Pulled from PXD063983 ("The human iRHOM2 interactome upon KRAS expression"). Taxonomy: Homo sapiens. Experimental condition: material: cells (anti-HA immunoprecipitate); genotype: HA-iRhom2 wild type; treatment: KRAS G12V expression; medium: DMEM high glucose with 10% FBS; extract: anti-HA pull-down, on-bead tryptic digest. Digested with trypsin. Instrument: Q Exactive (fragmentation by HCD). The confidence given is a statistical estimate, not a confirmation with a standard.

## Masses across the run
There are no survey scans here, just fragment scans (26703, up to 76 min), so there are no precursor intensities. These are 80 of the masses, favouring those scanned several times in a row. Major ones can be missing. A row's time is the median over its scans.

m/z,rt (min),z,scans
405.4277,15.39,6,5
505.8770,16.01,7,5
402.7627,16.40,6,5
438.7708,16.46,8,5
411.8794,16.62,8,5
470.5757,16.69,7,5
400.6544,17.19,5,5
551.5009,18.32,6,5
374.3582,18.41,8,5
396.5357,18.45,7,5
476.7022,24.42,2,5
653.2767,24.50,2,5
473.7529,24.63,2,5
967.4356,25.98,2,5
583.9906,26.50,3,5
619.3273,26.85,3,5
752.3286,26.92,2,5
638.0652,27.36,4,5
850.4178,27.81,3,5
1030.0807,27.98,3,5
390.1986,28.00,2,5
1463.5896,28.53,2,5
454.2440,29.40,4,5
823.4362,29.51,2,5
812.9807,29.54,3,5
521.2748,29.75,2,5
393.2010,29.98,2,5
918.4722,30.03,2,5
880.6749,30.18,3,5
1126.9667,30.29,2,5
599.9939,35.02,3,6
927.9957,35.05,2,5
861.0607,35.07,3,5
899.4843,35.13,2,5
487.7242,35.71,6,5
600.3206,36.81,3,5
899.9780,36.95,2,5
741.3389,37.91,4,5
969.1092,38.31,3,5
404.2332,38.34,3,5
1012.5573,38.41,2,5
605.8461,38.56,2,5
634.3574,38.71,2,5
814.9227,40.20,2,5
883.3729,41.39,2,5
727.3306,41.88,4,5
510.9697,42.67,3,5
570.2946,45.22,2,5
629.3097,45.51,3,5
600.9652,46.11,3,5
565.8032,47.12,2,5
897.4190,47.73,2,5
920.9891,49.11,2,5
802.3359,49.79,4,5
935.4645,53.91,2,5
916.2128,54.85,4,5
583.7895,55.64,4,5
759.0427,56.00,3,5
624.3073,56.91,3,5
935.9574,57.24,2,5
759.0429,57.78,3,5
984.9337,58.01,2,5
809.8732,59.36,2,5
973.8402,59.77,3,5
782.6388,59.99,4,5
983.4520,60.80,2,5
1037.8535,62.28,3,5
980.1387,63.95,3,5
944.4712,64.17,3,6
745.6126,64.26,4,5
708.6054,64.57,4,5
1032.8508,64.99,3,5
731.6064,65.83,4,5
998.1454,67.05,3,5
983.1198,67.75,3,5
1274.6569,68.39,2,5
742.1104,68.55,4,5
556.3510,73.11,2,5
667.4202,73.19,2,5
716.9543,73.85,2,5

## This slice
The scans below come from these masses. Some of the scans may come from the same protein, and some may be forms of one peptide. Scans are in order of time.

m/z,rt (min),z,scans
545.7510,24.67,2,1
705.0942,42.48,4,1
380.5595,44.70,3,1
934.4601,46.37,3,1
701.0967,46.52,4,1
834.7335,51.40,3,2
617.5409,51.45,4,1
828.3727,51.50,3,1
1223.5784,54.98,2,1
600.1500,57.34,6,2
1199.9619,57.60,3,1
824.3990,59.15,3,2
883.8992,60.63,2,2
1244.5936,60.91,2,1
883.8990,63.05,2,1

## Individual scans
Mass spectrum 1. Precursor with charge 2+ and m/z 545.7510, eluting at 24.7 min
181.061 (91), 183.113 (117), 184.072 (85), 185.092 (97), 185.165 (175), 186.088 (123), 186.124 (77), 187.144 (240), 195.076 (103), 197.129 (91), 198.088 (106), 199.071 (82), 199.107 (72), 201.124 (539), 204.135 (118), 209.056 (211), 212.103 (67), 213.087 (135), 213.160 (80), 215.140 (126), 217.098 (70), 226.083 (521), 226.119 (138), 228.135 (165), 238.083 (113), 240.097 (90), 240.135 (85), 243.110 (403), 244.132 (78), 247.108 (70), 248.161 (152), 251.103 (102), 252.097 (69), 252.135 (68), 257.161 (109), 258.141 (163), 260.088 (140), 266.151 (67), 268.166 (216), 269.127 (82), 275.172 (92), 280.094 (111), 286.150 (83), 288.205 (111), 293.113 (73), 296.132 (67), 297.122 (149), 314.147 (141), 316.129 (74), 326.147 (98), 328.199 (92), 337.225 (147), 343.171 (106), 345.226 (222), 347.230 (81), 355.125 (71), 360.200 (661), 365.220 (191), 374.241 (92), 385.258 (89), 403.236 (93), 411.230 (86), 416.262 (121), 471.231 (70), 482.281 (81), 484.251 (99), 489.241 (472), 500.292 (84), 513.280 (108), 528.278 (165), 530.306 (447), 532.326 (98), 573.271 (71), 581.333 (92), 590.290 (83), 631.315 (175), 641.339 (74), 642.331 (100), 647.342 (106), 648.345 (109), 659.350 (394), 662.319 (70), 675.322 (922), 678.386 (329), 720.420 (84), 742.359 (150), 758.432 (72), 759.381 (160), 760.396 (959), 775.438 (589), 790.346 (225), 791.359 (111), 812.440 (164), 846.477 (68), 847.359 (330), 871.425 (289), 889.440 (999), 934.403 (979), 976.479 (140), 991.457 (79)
Fragment matches: y3 +GQR = 360.200, y4 +E = 489.241, y5 +W = 675.322, y6 +D = 790.346, y8 +SG = 934.403, b3 +GVS = 244.132, y2-NH3 = 286.150, y3-NH3 = 343.171, y4-H2O = 471.231, b3-H2O = 226.119, int. SGD = 260.088
Possible identities:
  GVSGDWEGQR (0.99)
From: Inactive rhomboid protein 2 (RHBDF2, Q6PJF5)

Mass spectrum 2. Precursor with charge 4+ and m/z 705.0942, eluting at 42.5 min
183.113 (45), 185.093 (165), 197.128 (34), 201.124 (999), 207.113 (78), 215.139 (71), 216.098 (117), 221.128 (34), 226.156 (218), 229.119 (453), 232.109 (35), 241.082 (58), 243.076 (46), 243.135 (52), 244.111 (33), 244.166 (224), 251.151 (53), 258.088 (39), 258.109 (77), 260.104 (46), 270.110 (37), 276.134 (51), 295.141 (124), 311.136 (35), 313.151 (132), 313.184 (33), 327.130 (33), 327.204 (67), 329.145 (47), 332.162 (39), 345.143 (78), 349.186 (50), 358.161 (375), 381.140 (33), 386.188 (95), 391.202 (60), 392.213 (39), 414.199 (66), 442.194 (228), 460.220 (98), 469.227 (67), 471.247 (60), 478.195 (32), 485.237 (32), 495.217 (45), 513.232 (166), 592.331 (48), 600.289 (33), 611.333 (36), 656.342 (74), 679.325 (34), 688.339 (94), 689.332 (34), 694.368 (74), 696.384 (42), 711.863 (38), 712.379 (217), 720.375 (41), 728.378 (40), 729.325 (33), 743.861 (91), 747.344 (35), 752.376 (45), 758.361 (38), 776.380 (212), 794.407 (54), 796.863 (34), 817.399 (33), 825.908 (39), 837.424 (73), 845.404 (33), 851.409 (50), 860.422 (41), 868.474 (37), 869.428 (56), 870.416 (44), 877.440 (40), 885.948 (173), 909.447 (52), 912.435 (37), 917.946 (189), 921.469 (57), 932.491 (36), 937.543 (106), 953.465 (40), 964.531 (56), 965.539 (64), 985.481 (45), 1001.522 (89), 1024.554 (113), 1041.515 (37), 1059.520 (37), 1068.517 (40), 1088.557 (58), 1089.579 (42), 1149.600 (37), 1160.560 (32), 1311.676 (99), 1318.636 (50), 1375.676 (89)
Fragment matches: y2 +PK = 244.166, y3 +M[+15.9949] = 391.202, y5 +C[+57.0215]K = 679.325, y6 +P = 776.380, y8 +PK = 1001.522, y9 +S = 1088.557, y11 +TE = 1318.636, y12 +G = 1375.676, y12^2+ = 688.339, y13^2+ +Q = 752.376, y14^2+ +F = 825.908, y15^2+ +S = 869.428, y16^2+ +P = 917.946, y17^2+ +A = 953.465, b2 +DL = 229.119, b3 +E = 358.161, b4 +L = 471.247, b8 = 912.435, y2-H2O = 226.156, y3-CH4SO = 327.204, y6-CH4SO = 712.379, y12-CH4SO = 1311.676, y12-CH4SO^2+ = 656.342, y13-CH4SO^2+ = 720.375, y13-NH3^2+ = 743.861, y14-NH3^2+ = 817.399, y15-CH4SO^2+ = 837.424, y15-H2O^2+ = 860.422, y16-CH4SO^2+ = 885.948, y16-NH3^2+ = 909.447, y17-CH4SO^2+ = 921.469, a2 = 201.124, int. PS = 185.093, int. LE-CO = 215.139, int. SQ = 216.098, int. LE = 243.135, int. QE = 258.109, int. FQ = 276.134, int. PSQ-H2O = 295.141, int. QEA-H2O = 311.136, int. PSQ = 313.151, int. SQE-H2O = 327.130, int. QEA = 329.145, int. PSF = 332.162, int. SQE = 345.143, int. KPC[+57.0215] = 386.188, int. PSQE = 442.194, int. PSFQ = 460.220, int. PSQEA = 513.232, int. PKPC[+57.0215]K = 611.333
Possible identities:
  DLELPSQEAPSFQGTESPKPC[+57.0215]KM[+15.9949]PK (0.99)
From: Inactive rhomboid protein 2 (RHBDF2, Q6PJF5)

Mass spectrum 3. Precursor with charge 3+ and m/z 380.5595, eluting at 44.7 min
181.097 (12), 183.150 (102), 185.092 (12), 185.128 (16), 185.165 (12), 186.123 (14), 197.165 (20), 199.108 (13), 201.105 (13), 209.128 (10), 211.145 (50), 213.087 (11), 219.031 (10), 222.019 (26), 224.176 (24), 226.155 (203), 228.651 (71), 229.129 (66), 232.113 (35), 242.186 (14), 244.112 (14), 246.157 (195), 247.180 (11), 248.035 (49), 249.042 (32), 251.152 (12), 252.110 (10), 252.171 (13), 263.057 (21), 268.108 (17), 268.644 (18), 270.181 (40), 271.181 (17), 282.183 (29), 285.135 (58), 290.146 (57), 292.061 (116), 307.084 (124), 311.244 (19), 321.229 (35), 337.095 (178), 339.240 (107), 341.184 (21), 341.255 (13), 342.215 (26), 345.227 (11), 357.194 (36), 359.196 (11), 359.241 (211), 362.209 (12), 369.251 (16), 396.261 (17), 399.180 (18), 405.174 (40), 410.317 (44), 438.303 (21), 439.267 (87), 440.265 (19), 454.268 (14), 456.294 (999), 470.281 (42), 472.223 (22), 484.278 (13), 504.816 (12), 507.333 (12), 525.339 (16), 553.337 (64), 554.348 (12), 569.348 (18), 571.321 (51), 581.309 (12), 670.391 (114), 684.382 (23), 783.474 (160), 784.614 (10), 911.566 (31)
Fragment matches: y2 +AR = 246.157, y3 +L = 359.241, y4 +P = 456.294, y4^2+ = 228.651, y5 +D = 571.321, y6 +V = 670.391, y7 +I = 783.474, y8 +K = 911.566, y9^2+ +P = 504.816, b3 +MPK = 357.194, b4 +I = 470.281, b5 +V = 569.348, b6 +D = 684.382, y2-NH3 = 229.129, y3-NH3 = 342.215, y4-NH3 = 439.267, a2 = 201.105, int. PL-CO = 183.150, int. DP-CO = 185.092, int. LA = 185.128, int. PL = 211.145, int. DP = 213.087, int. PK = 226.155, int. KI = 242.186, int. PLA = 282.183, int. PKI = 339.240, int. KIV = 341.255, int. PKIVD = 553.337
Possible identities:
  MPKIVDPLAR (0.99)
From: Inactive rhomboid protein 2 (RHBDF2, Q6PJF5)

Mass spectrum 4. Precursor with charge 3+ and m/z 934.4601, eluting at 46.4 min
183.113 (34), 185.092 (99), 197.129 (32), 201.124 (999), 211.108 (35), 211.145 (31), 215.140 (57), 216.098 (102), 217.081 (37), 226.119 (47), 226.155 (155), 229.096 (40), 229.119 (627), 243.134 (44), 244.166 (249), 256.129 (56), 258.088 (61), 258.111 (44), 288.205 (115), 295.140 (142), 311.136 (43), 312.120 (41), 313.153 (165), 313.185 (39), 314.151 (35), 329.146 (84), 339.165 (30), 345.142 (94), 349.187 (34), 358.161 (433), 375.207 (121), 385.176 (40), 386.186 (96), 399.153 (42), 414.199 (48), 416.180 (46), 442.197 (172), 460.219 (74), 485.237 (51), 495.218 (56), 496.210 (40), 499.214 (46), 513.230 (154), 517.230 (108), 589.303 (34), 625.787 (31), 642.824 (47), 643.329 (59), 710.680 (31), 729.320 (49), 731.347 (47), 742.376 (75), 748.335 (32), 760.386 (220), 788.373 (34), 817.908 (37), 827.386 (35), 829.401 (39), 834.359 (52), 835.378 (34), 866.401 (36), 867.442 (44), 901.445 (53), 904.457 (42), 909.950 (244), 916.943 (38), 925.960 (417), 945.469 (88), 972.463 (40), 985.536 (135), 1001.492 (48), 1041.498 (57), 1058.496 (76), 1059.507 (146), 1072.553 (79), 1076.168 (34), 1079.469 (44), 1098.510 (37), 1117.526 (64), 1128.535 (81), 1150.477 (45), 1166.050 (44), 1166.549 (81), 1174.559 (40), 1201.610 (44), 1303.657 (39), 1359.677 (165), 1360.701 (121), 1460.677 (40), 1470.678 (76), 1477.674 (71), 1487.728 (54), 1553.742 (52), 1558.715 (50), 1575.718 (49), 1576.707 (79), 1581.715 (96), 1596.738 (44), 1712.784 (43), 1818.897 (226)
Relative to scan 2, this peptide measures about 15.99 Da lighter. Shared peaks include scan 2's b2, b3 and y2. Shifted by that mass: scan 2's y3 to 375.207, y6 to 760.386, y8 to 985.536, y9 to 1072.553, y12 to 1359.677.
Fragment matches: y2 +PK = 244.166, y3 +M = 375.207, y6 +PC[+57.0215]K = 760.386, y8 +PK = 985.536, y9 +S = 1072.553, y10 +E = 1201.610, y12 +GT = 1359.677, y13 +Q = 1487.728, y14^2+ +F = 817.908, y16 +PS = 1818.897, y16^2+ = 909.950, y17^2+ +A = 945.469, y20^2+ +SQE = 1117.526, y21^2+ +P = 1166.050, b2 +DL = 229.119, b3 +E = 358.161, y2-H2O = 226.155, y11-H2O^2+ = 642.824, y16-NH3^2+ = 901.445, b2-H2O = 211.108, b16-NH3 = 1712.784, a2 = 201.124, int. PS = 185.092, int. LP = 211.145, int. LE-CO = 215.140, int. SQ = 216.098, int. ES = 217.081, int. LE = 243.134, int. APS = 256.129, int. QE = 258.111, int. PSQ-H2O = 295.140, int. QEA-H2O = 311.136, int. PSQ = 313.153, int. QEA = 329.146, int. SQE = 345.142, int. KPC[+57.0215] = 386.186, int. SQEA = 416.180, int. PSQE = 442.197, int. PSFQ = 460.219, int. PSQEA = 513.230, int. PC[+57.0215]KM = 517.230, int. PKPC[+57.0215]KM = 742.376, y11-H2O^2+ 13C = 643.329, y21^2+ 13C = 1166.549
Possible identities:
  DLELPSQEAPSFQGTESPKPC[+57.0215]KMPK (0.99)
From: Inactive rhomboid protein 2 (RHBDF2, Q6PJF5)

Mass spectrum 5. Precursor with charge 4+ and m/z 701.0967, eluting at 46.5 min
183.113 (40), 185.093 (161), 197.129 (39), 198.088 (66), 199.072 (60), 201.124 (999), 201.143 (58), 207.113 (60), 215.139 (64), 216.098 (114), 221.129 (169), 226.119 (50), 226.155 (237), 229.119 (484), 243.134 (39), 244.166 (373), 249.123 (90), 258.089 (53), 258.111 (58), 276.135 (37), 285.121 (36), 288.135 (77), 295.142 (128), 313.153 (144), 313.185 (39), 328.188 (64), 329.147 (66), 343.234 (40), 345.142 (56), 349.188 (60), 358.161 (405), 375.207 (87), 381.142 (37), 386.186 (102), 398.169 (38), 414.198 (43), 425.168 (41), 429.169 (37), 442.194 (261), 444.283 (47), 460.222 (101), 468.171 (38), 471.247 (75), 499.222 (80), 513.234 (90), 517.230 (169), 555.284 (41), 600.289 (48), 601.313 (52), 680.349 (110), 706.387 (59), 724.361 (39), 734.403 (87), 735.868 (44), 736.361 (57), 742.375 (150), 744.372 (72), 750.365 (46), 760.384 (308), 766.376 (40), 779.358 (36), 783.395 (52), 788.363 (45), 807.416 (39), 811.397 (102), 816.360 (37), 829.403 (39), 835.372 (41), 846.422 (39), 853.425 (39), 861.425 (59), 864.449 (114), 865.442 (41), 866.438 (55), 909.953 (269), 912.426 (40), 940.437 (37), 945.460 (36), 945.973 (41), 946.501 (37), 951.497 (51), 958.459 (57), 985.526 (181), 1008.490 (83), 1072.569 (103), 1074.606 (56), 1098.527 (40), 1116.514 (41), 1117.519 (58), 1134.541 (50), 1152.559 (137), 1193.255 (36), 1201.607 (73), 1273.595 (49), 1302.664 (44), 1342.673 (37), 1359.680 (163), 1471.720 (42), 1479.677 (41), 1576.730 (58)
Same neutral mass as scan 4, at another charge and at about the same time. The peaks in common include that scan's y6, y8, y9, y10, y12, y16^2+, y17^2+ and y20^2+.
Fragment matches: y2 +PK = 244.166, y3 +M = 375.207, y6 +PC[+57.0215]K = 760.384, y8 +PK = 985.526, y9 +S = 1072.569, y10 +E = 1201.607, y10^2+ = 601.313, y11 +T = 1302.664, y12 +G = 1359.680, y12^2+ = 680.349, y13^2+ +Q = 744.372, y15^2+ +SF = 861.425, y16^2+ +P = 909.953, y17^2+ +A = 945.460, y20^2+ +SQE = 1117.519, b2 +DL = 229.119, b3 +E = 358.161, b4 +L = 471.247, b7 +PSQ = 783.395, b8 +E = 912.426, y2-H2O = 226.155, y12-NH3 = 1342.673, y13-NH3^2+ = 735.868, b7-NH3 = 766.376, a2 = 201.124, int. PS = 185.093, int. SQ-H2O = 198.088, int. LE-CO = 215.139, int. SQ = 216.098, int. LE = 243.134, int. PC[+57.0215] = 258.089, int. QE = 258.111, int. FQ = 276.135, int. PSQ-H2O = 295.142, int. PSQ = 313.153, int. SPK = 313.185, int. QEA = 329.147, int. SQE = 345.142, int. KPC[+57.0215] = 386.186, int. PSQE = 442.194, int. PSFQ = 460.222, int. PSQEA = 513.234, int. PC[+57.0215]KM = 517.230, int. PKPC[+57.0215]KM = 742.375
Possible identities:
  DLELPSQEAPSFQGTESPKPC[+57.0215]KMPK (0.99)
From: Inactive rhomboid protein 2 (RHBDF2, Q6PJF5)

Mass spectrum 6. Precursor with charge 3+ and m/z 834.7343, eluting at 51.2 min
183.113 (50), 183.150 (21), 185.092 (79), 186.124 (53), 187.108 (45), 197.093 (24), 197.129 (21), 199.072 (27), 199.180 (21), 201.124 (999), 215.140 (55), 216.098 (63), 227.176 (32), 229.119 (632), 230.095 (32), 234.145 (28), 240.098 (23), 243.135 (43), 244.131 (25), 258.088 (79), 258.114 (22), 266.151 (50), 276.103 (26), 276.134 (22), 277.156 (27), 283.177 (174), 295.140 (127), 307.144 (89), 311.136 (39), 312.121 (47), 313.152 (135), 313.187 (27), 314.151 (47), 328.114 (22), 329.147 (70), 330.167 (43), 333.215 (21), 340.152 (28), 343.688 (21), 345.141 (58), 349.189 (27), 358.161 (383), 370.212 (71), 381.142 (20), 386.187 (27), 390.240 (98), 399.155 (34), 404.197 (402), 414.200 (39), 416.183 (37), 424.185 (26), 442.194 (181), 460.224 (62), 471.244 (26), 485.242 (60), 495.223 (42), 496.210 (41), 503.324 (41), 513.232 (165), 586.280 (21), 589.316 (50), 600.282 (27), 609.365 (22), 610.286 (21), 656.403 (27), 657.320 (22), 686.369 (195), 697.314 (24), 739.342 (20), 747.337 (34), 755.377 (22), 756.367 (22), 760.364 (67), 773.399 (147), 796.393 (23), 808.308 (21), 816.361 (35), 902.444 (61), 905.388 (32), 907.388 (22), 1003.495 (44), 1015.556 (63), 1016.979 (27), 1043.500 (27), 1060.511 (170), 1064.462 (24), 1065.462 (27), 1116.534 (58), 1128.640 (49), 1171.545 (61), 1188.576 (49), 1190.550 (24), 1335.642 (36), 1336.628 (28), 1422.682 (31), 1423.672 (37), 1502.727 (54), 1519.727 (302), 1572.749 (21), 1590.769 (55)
Compared with scan 5, this peptide measures about 299.18 Da lighter. Shared peaks include scan 5's b2, b3 and b4. Shifted by that mass, divided by the ion's charge: that scan's y9 to 773.399 (y6 here), y10 to 902.444 (y7 here), y11 to 1003.495 (y8 here), y12 to 1060.511 (y9 here), y16^2+ to 760.364 (y13^2+ here).
Fragment matches: y2 +C[+57.0215]K = 307.144, y3 +P = 404.197, y4 +K[+57.0215] = 589.316, y5 +P = 686.369, y5^2+ = 343.688, y6 +S = 773.399, y7 +E = 902.444, y8 +T = 1003.495, y9 +G = 1060.511, y10 +Q = 1188.576, y11 +F = 1335.642, y12 +S = 1422.682, y13 +P = 1519.727, y13^2+ = 760.364, y14 +A = 1590.769, y21^3+ = 796.393, b2 +DL = 229.119, b3 +E = 358.161, b4 +L = 471.244, y3-H2O = 386.187, y6-NH3 = 756.367, y9-NH3 = 1043.500, y10-NH3 = 1171.545, y10-NH3^2+ = 586.280, y14-H2O = 1572.749, b3-H2O = 340.152, a2 = 201.124, a3 = 330.167, int. PS = 185.092, int. LE-CO = 215.140, int. SQ = 216.098, int. LE = 243.135, int. FQ = 276.134, int. PK[+57.0215] = 283.177, int. PSQ-H2O = 295.140, int. QEA-H2O = 311.136, int. PSQ = 313.152, int. QEA = 329.147, int. SQE = 345.141, int. SPK[+57.0215] = 370.212, int. SQEA = 416.183, int. PSQE = 442.194, int. PSFQ = 460.224, int. PSQEA = 513.232, int. PSQEAP = 610.286
Possible identities:
  DLELPSQEAPSFQGTESPK[+57.0215]PC[+57.0215]K (0.90)
From: Inactive rhomboid protein 2 (RHBDF2, Q6PJF5)

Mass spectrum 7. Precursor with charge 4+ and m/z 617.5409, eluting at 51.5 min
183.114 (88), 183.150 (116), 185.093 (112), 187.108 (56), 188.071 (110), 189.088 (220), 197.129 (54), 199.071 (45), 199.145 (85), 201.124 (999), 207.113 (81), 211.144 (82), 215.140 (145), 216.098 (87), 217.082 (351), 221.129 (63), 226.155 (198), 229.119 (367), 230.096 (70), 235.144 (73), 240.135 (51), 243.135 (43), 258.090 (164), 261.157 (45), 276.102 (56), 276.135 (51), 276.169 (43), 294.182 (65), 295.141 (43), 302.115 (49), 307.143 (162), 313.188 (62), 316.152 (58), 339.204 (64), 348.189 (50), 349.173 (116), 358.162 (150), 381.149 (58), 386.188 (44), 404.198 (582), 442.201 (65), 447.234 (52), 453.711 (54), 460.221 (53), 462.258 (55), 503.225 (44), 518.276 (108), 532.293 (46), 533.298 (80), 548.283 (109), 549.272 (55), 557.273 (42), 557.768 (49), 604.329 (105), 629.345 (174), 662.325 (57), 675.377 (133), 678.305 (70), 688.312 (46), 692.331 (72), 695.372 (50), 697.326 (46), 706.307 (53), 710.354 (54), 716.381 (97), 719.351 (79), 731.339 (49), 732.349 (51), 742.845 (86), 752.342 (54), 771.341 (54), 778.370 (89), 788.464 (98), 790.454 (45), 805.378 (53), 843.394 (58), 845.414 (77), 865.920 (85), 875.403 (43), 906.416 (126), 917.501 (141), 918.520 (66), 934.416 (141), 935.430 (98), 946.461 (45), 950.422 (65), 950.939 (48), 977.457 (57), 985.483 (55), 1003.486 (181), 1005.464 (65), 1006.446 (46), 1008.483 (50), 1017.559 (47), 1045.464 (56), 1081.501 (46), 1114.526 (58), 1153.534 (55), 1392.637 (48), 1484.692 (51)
Fragment matches: nothing assigned
Possible identities: not identified

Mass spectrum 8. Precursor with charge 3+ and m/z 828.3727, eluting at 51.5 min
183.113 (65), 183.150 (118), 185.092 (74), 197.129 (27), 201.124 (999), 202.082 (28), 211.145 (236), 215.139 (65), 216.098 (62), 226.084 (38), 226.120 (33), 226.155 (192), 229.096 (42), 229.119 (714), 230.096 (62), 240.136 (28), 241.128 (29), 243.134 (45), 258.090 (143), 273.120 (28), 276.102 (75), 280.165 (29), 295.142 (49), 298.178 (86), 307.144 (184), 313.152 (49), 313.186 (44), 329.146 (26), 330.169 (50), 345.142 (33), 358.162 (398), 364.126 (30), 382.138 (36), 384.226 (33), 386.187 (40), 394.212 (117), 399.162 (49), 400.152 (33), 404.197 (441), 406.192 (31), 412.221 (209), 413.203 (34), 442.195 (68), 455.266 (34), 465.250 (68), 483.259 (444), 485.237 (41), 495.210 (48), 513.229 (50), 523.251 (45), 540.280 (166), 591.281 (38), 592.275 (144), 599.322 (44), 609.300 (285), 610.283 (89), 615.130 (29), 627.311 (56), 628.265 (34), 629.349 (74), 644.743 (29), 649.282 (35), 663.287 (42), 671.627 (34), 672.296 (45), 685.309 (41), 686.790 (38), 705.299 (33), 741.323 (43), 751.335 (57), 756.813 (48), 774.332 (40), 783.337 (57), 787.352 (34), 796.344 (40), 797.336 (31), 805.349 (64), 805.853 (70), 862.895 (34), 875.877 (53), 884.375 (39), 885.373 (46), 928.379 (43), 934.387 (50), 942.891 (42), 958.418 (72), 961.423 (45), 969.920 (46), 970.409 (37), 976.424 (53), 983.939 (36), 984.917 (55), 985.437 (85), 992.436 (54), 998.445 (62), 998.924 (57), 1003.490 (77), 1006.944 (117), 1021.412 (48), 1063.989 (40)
Fragment matches: y2 +C[+57.0215]K = 307.144, y3 +P = 404.197, y5 +PK = 629.349, y9 = 1003.490, y17^2+ = 958.418, y18^2+ +P = 1006.944, b2 +DL = 229.119, b3 +E = 358.162, b9 = 1021.412, y3-H2O = 386.187, a2 = 201.124, a3 = 330.169, int. LPS-H2O = 280.165, int. PSQ-H2O = 295.142, int. LPS = 298.178, int. PSQ = 313.152, int. SPK = 313.186
Possible identities:
  DLELPSQEAPSFQGTESPKPC[+57.0215]K with a calcium ion in place of two protons (+37.947 Da); the site is not settled (0.40)
From: Inactive rhomboid protein 2 (RHBDF2, Q6PJF5), if the peptide is right

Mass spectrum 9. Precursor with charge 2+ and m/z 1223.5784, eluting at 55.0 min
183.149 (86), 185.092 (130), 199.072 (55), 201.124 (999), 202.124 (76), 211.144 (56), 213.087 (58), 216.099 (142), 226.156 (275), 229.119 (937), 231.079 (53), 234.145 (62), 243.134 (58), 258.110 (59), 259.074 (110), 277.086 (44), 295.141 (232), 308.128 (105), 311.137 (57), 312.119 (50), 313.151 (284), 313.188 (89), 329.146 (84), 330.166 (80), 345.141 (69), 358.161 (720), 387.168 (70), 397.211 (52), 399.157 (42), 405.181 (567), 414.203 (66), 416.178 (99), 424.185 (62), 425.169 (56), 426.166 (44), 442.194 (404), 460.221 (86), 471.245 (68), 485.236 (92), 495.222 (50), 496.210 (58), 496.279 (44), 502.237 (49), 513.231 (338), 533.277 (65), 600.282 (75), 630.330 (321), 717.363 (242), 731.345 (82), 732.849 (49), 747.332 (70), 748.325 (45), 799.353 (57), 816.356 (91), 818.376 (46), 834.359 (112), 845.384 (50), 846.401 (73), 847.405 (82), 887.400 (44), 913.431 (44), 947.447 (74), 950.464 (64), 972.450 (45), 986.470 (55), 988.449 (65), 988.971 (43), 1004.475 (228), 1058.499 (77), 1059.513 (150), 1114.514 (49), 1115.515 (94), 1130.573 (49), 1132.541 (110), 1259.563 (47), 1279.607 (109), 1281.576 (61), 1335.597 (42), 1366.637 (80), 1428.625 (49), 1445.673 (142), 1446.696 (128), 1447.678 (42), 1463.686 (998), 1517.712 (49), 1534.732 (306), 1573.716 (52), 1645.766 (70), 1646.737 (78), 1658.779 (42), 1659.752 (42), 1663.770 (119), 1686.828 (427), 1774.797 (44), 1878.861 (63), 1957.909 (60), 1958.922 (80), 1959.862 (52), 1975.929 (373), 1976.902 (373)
Fragment matches: nothing assigned
Possible identities: unknown

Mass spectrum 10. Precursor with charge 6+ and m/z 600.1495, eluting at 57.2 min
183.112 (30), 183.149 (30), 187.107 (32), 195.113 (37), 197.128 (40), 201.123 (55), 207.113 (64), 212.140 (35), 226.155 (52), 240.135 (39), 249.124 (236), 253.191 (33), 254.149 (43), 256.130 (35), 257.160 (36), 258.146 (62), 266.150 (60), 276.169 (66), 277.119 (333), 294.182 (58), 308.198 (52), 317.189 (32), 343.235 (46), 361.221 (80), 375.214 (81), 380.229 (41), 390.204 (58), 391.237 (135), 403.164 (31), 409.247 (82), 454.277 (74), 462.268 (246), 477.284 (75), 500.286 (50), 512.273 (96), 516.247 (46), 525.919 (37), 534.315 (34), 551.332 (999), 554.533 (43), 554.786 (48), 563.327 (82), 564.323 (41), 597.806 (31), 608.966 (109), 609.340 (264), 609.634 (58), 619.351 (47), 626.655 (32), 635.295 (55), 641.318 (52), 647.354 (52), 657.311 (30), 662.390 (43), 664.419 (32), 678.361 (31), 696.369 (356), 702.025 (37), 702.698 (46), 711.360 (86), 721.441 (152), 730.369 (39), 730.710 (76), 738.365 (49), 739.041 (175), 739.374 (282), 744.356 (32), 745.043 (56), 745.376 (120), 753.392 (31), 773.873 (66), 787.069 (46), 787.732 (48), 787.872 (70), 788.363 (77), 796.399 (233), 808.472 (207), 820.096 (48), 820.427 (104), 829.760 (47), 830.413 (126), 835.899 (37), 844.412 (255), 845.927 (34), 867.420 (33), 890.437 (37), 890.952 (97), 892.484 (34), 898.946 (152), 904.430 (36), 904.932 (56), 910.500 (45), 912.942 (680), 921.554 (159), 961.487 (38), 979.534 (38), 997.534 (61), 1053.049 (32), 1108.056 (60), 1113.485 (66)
Fragment matches: y3 +SVR = 361.221, y4 +T = 462.268, y5 +F = 609.340, y6 +S = 696.369, y8 +LT = 910.500, y9 +S = 997.534, b3 +AFR = 375.214, b4 +H = 512.273, b6 +PE = 738.365, b7 +E = 867.420, b9 +MD = 1113.485, b10^2+ +R = 635.295, b13^2+ +PHA = 787.872, b15^2+ +PH = 904.932, b21^3+ = 796.399, y2-NH3 = 257.160, y6-H2O = 678.361, y7-H2O^2+ = 390.204, y8-H2O = 892.484, y9-H2O = 979.534, int. PPL = 308.198, int. PPLT = 409.247
Possible identities:
  AFRHPEEMDRPHAPHPPLTP[+15.9949]GVLSLTSFTSVR (0.70)
  AFRHPEEM[+15.9949]DRPHAPHPPLTPGVLSLTSFTSVR (0.10)
Same sequence; the site is what is uncertain.
From: Inactive rhomboid protein 2 (RHBDF2, Q6PJF5), if the peptide is right

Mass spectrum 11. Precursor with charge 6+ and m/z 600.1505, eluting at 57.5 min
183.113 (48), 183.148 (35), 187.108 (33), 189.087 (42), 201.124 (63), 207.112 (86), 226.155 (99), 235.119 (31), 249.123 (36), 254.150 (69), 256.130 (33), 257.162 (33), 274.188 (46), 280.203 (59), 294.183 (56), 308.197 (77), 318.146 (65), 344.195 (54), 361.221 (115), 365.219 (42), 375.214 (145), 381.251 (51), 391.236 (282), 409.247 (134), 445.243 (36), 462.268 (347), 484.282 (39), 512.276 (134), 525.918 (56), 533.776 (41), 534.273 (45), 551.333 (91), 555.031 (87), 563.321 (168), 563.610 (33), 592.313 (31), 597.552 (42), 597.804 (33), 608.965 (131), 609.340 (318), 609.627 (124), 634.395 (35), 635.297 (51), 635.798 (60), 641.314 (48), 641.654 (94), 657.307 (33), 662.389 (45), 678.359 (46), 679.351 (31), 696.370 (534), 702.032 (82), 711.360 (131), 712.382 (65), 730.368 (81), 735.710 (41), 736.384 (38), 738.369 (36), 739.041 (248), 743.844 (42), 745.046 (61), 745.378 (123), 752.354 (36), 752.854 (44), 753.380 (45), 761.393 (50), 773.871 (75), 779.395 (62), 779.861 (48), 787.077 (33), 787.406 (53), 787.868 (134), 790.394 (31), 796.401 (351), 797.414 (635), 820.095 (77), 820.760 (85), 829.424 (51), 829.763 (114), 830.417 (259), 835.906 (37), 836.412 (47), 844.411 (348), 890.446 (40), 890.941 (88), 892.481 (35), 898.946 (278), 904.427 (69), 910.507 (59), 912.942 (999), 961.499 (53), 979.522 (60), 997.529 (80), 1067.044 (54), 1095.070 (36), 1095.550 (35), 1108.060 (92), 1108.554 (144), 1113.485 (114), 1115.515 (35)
Fragment matches: y2 +VR = 274.188, y3 +S = 361.221, y4 +T = 462.268, y5 +F = 609.340, y6 +S = 696.370, y7 +T = 797.414, y8 +L = 910.507, y9 +S = 997.529, b3 +AFR = 375.214, b4 +H = 512.276, b6 +PE = 738.369, b9 +EMD = 1113.485, b10^2+ +R = 635.297, b12^2+ +PH = 752.354, b13^2+ +A = 787.868, b21^3+ = 796.401, b22^3+ +V = 829.424, y2-NH3 = 257.162, y3-NH3 = 344.195, y4-NH3 = 445.243, y5-NH3 = 592.313, y6-H2O = 678.359, y6-NH3 = 679.351, y7-H2O = 779.395, y8-H2O = 892.481, y9-H2O = 979.522, b12-NH3^2+ = 743.844, a4 = 484.282, int. PPL = 308.197, int. PPLT = 409.247, b10^2+ 13C = 635.798, b12^2+ 13C = 752.854, b22^3+ 13C = 829.763
Possible identities:
  AFRHPEEMDRPHAPHPPLTP[+15.9949]GVLSLTSFTSVR (0.65)
  AFRHPEEMDRPHAPH[+15.9949]PPLTPGVLSLTSFTSVR (0.10)
Same sequence; the site is what is uncertain.
From: Inactive rhomboid protein 2 (RHBDF2, Q6PJF5), if the peptide is right

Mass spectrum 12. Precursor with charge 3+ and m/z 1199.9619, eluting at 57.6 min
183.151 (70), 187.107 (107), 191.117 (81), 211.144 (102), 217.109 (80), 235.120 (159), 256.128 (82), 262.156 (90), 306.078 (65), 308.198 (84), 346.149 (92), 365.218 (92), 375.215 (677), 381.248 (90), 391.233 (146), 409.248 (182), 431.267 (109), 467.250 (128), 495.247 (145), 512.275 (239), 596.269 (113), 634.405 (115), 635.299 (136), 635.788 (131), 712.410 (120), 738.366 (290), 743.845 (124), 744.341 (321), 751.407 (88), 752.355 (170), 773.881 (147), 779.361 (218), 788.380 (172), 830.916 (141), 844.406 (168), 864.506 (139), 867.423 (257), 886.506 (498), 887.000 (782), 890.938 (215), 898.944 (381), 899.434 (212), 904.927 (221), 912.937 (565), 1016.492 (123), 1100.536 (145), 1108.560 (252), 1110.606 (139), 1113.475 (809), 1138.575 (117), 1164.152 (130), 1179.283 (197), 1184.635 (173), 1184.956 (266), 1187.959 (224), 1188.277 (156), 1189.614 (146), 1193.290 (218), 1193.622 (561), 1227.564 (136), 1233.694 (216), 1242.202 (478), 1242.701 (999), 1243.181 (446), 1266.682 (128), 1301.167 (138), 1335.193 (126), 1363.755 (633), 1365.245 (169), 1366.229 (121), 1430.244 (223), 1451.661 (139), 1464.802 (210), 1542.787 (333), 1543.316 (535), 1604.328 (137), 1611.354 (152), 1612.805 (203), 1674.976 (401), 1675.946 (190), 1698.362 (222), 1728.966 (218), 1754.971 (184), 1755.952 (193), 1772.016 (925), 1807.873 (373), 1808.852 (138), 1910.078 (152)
Fragment matches: y10 = 1110.606, y12 +GV = 1266.682, y13 +P = 1363.755, y14 +T = 1464.802, y16 +PL = 1674.976, y17 +P = 1772.016, y17^2+ = 886.506, y22^2+ = 1164.152, y23^2+ +R = 1242.202, y25^2+ +MD = 1365.245, y28^2+ +PEE = 1542.787, b3 +AFR = 375.215, b4 +H = 512.275, b6 +PE = 738.366, b7 +E = 867.423, b9 +MD = 1113.475, b10^2+ +R = 635.299, b12^2+ +PH = 752.355, b14^2+ +AP[+15.9949] = 844.406, b15^2+ +H = 912.937, y17-NH3 = 1754.971, y23-NH3^2+ = 1233.694, b4-NH3 = 495.247, b12-NH3^2+ = 743.845, b13-NH3^2+ = 779.361, a2 = 191.117, p-H2O^3+ = 1193.290, p-NH3^3+ = 1193.622, int. PL-CO = 183.151, int. SV = 187.107, int. PL = 211.144, int. HP = 235.120, int. TPG = 256.128, int. PPL = 308.198, int. PPLT = 409.248, b12-NH3^2+ 13C = 744.341, y17^2+ 13C = 887.000, y23^2+ 13C = 1242.701
Possible identities:
  AFRHPEEMDRPHAP[+15.9949]HPPLTPGVLSLTSFTSVR via the M+2 peak (0.60)
  AFRHPEEMDRPHAPH[+15.9949]PPLTPGVLSLTSFTSVR via the M+2 peak (0.20)
Same sequence; the site is what is uncertain.
From: Inactive rhomboid protein 2 (RHBDF2, Q6PJF5), if the peptide is right

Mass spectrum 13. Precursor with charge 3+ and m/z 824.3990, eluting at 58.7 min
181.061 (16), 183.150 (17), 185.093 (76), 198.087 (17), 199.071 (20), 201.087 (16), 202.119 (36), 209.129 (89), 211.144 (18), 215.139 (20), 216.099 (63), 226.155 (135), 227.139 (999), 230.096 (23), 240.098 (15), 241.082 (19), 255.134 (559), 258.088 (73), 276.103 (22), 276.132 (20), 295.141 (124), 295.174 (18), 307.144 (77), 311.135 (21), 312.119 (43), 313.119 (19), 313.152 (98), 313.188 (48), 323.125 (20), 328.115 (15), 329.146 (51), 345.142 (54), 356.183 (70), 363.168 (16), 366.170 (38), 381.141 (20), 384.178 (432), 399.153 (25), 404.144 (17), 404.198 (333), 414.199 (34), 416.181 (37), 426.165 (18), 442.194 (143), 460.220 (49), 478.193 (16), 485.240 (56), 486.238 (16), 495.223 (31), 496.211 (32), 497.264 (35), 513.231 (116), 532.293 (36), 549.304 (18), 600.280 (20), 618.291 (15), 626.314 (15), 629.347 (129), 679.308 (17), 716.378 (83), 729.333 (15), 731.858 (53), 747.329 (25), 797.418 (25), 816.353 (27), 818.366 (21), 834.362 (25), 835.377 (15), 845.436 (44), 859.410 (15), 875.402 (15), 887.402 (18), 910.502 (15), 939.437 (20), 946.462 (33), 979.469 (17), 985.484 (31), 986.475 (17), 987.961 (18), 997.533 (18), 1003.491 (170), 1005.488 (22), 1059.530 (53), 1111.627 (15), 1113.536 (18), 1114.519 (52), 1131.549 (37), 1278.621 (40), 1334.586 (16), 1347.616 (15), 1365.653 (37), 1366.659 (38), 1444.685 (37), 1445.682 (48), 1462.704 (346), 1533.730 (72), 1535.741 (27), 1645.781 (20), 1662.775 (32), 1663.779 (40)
Fragment matches: y2 +C[+57.0215]K = 307.144, y3 +P = 404.198, y4 +K = 532.293, y5 +P = 629.347, y6 +S = 716.378, y8 +TE = 946.462, y9 +G = 1003.491, y10 +Q = 1131.549, y11 +F = 1278.621, y12 +S = 1365.653, y13 +P = 1462.704, y13^2+ = 731.858, y14 +A = 1533.730, y15 +E = 1662.775, y17^2+ +SQ = 939.437, y18^2+ +P = 987.961, b2 +[+26.0157]-DL = 255.134, b3 +E = 384.178, b4 +L = 497.264, y9-H2O = 985.484, y9-NH3 = 986.475, y10-H2O = 1113.536, y10-NH3 = 1114.519, y13-H2O = 1444.685, y13-NH3 = 1445.682, y16-NH3^2+ = 887.402, b3-H2O = 366.170, a2 = 227.139, a3 = 356.183, int. LP-CO = 183.150, int. PS = 185.093, int. SQ-H2O = 198.087, int. EA = 201.087, int. LP = 211.144, int. SQ = 216.099, int. PK = 226.155, int. PSQ-H2O = 295.141, int. QEA-H2O = 311.135, int. PSQ = 313.152, int. SPK = 313.188, int. QEA = 329.146, int. SQE = 345.142, int. SFQ = 363.168, int. SQEA = 416.181, int. PSQE = 442.194, int. PSFQ = 460.220, int. PSQEA = 513.231, int. PSFQGT = 618.291, y12 13C = 1366.659, y15 13C = 1663.779
Possible identities:
  [+26.0157]-DLELPSQEAPSFQGTESPKPC[+57.0215]K (0.85)
From: Inactive rhomboid protein 2 (RHBDF2, Q6PJF5)

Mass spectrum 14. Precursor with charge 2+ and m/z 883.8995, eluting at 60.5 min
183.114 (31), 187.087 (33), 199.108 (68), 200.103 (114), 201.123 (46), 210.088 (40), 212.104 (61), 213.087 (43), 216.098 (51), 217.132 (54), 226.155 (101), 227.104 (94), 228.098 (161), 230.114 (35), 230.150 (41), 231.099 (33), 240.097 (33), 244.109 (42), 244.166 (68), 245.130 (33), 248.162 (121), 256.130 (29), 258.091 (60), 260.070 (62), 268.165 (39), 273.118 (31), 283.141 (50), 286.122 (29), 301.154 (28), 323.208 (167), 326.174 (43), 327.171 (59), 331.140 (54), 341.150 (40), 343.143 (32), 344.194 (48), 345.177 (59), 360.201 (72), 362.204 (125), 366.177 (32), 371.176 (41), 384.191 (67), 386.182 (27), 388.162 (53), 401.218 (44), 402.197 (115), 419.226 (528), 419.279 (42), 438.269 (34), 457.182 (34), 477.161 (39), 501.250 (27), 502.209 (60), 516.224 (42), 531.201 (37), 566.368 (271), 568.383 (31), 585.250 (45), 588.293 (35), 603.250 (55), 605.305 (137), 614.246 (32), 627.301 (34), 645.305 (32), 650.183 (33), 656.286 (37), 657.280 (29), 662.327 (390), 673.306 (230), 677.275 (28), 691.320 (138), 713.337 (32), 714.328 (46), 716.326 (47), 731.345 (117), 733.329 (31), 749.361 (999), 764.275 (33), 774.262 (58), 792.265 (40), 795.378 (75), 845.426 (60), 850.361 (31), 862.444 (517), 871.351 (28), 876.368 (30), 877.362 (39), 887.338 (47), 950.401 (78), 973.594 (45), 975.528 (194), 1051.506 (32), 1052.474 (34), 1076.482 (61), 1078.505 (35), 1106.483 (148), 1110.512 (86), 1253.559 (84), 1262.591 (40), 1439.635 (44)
Fragment matches: y3 +GQR = 360.201, y5 +W[+15.9949]E = 691.320, y8 +SGD = 950.401, y10 +GV = 1106.483, y11 +F = 1253.559, y12 +W = 1439.635, b3 +GAA = 200.103, b11 = 1076.482, y5-H2O = 673.306, y9-H2O^2+ = 516.224
Possible identities:
  GAAQWFGVSGDW[+15.9949]EGQR (0.40)
From: Inactive rhomboid protein 2 (RHBDF2, Q6PJF5), if the peptide is right

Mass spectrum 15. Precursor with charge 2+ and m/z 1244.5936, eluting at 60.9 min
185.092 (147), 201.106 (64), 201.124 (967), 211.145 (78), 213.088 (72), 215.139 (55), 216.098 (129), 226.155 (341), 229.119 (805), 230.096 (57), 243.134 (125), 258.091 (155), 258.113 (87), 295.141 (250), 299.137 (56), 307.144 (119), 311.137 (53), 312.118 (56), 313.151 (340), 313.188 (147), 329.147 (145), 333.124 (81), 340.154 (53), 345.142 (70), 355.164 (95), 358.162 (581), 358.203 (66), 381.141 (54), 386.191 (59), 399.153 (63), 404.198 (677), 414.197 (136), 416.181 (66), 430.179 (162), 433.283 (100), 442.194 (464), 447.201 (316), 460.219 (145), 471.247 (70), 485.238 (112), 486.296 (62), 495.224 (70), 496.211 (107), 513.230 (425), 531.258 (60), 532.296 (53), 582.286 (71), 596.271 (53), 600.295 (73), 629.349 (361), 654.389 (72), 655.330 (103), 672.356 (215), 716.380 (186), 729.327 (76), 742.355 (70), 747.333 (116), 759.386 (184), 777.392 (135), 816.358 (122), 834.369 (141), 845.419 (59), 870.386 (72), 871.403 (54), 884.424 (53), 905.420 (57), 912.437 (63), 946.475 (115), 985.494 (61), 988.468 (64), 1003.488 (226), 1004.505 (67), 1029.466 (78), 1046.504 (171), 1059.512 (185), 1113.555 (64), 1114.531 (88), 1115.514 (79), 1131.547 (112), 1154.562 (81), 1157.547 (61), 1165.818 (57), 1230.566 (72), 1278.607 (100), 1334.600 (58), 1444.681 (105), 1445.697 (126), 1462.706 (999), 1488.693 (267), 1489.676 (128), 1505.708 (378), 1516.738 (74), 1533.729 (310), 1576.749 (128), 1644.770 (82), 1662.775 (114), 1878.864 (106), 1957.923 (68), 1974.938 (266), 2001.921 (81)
Fragment matches: nothing assigned
Possible identities: unidentified

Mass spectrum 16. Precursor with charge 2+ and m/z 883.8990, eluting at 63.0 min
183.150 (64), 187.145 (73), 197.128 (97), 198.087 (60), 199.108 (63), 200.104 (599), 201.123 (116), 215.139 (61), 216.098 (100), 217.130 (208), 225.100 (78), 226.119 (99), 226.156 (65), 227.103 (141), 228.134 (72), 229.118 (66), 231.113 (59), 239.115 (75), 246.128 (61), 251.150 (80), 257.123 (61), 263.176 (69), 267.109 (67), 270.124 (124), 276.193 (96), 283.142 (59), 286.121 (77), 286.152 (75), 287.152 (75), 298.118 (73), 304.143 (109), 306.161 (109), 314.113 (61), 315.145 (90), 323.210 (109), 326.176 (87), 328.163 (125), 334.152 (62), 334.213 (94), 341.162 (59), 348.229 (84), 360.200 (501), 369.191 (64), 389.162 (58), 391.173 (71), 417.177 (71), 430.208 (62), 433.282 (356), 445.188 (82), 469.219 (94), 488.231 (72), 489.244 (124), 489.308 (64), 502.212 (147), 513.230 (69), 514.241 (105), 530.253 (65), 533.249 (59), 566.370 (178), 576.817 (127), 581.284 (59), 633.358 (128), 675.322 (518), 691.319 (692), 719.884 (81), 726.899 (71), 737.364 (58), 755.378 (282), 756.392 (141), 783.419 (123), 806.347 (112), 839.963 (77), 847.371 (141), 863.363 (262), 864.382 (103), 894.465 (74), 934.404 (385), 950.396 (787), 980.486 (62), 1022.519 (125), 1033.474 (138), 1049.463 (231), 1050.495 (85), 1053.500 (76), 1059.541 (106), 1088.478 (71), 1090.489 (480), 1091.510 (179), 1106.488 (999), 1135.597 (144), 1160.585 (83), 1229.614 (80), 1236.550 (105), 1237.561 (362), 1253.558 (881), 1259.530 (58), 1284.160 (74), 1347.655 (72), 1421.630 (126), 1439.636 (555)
Fragment matches: y3 +GQR = 360.200, y4 +E = 489.244, y5 +W[+15.9949] = 691.319, y6 +D = 806.347, y7 +G = 863.363, y8 +S = 950.396, y9 +V = 1049.463, y10 +G = 1106.488, y11 +F = 1253.558, y12 +W = 1439.636, b3 +GAA = 200.104, b4 +Q = 328.163, b5 +W = 514.241, y2-NH3 = 286.152, y10-H2O = 1088.478, y12-H2O = 1421.630, int. QW-CO = 287.152, int. QW = 315.145, int. AQWF = 533.249
Possible identities:
  GAAQWFGVSGDW[+15.9949]EGQR (0.70)
From: Inactive rhomboid protein 2 (RHBDF2, Q6PJF5), if the peptide is right

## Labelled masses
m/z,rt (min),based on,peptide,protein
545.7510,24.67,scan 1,GVSGDWEGQR,RHBDF2
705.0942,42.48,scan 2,DLELPSQEAPSFQGTESPKPC[+57.0215]KM[+15.9949]PK,RHBDF2
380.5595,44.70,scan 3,MPKIVDPLAR,RHBDF2
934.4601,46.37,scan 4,DLELPSQEAPSFQGTESPKPC[+57.0215]KMPK,RHBDF2
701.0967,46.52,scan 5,DLELPSQEAPSFQGTESPKPC[+57.0215]KMPK,RHBDF2
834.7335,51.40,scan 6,DLELPSQEAPSFQGTESPK[+57.0215]PC[+57.0215]K,RHBDF2
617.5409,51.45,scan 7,unknown,-
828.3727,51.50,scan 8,DLELPSQEAPSFQGTESPKPC[+57.0215]K + a calcium ion in place of two protons (+37.947 Da) (site open) (only a guess),"RHBDF2, if the peptide is right"
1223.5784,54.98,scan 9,unknown,-
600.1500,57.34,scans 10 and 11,AFRHPEEMDRPHAPHPPLTP[+15.9949]GVLSLTSFTSVR (uncertain),"RHBDF2, if the peptide is right"
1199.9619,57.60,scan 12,AFRHPEEMDRPHAP[+15.9949]HPPLTPGVLSLTSFTSVR via the M+2 peak (uncertain),"RHBDF2, if the peptide is right"
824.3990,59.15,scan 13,[+26.0157]-DLELPSQEAPSFQGTESPKPC[+57.0215]K,RHBDF2
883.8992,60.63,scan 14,GAAQWFGVSGDW[+15.9949]EGQR (only a guess),"RHBDF2, if the peptide is right"
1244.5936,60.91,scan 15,unknown,-
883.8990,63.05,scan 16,GAAQWFGVSGDW[+15.9949]EGQR (uncertain),"RHBDF2, if the peptide is right"

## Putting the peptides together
- Scans 1, 2, 3, 4, 5, 6 and 13: 4 peptides of Inactive rhomboid protein 2 (RHBDF2, Q6PJF5). These scans cover residues 127-136 and 161-192 of its 856 residues. Scans 8, 10, 11, 12, 14 and 16 may belong here too.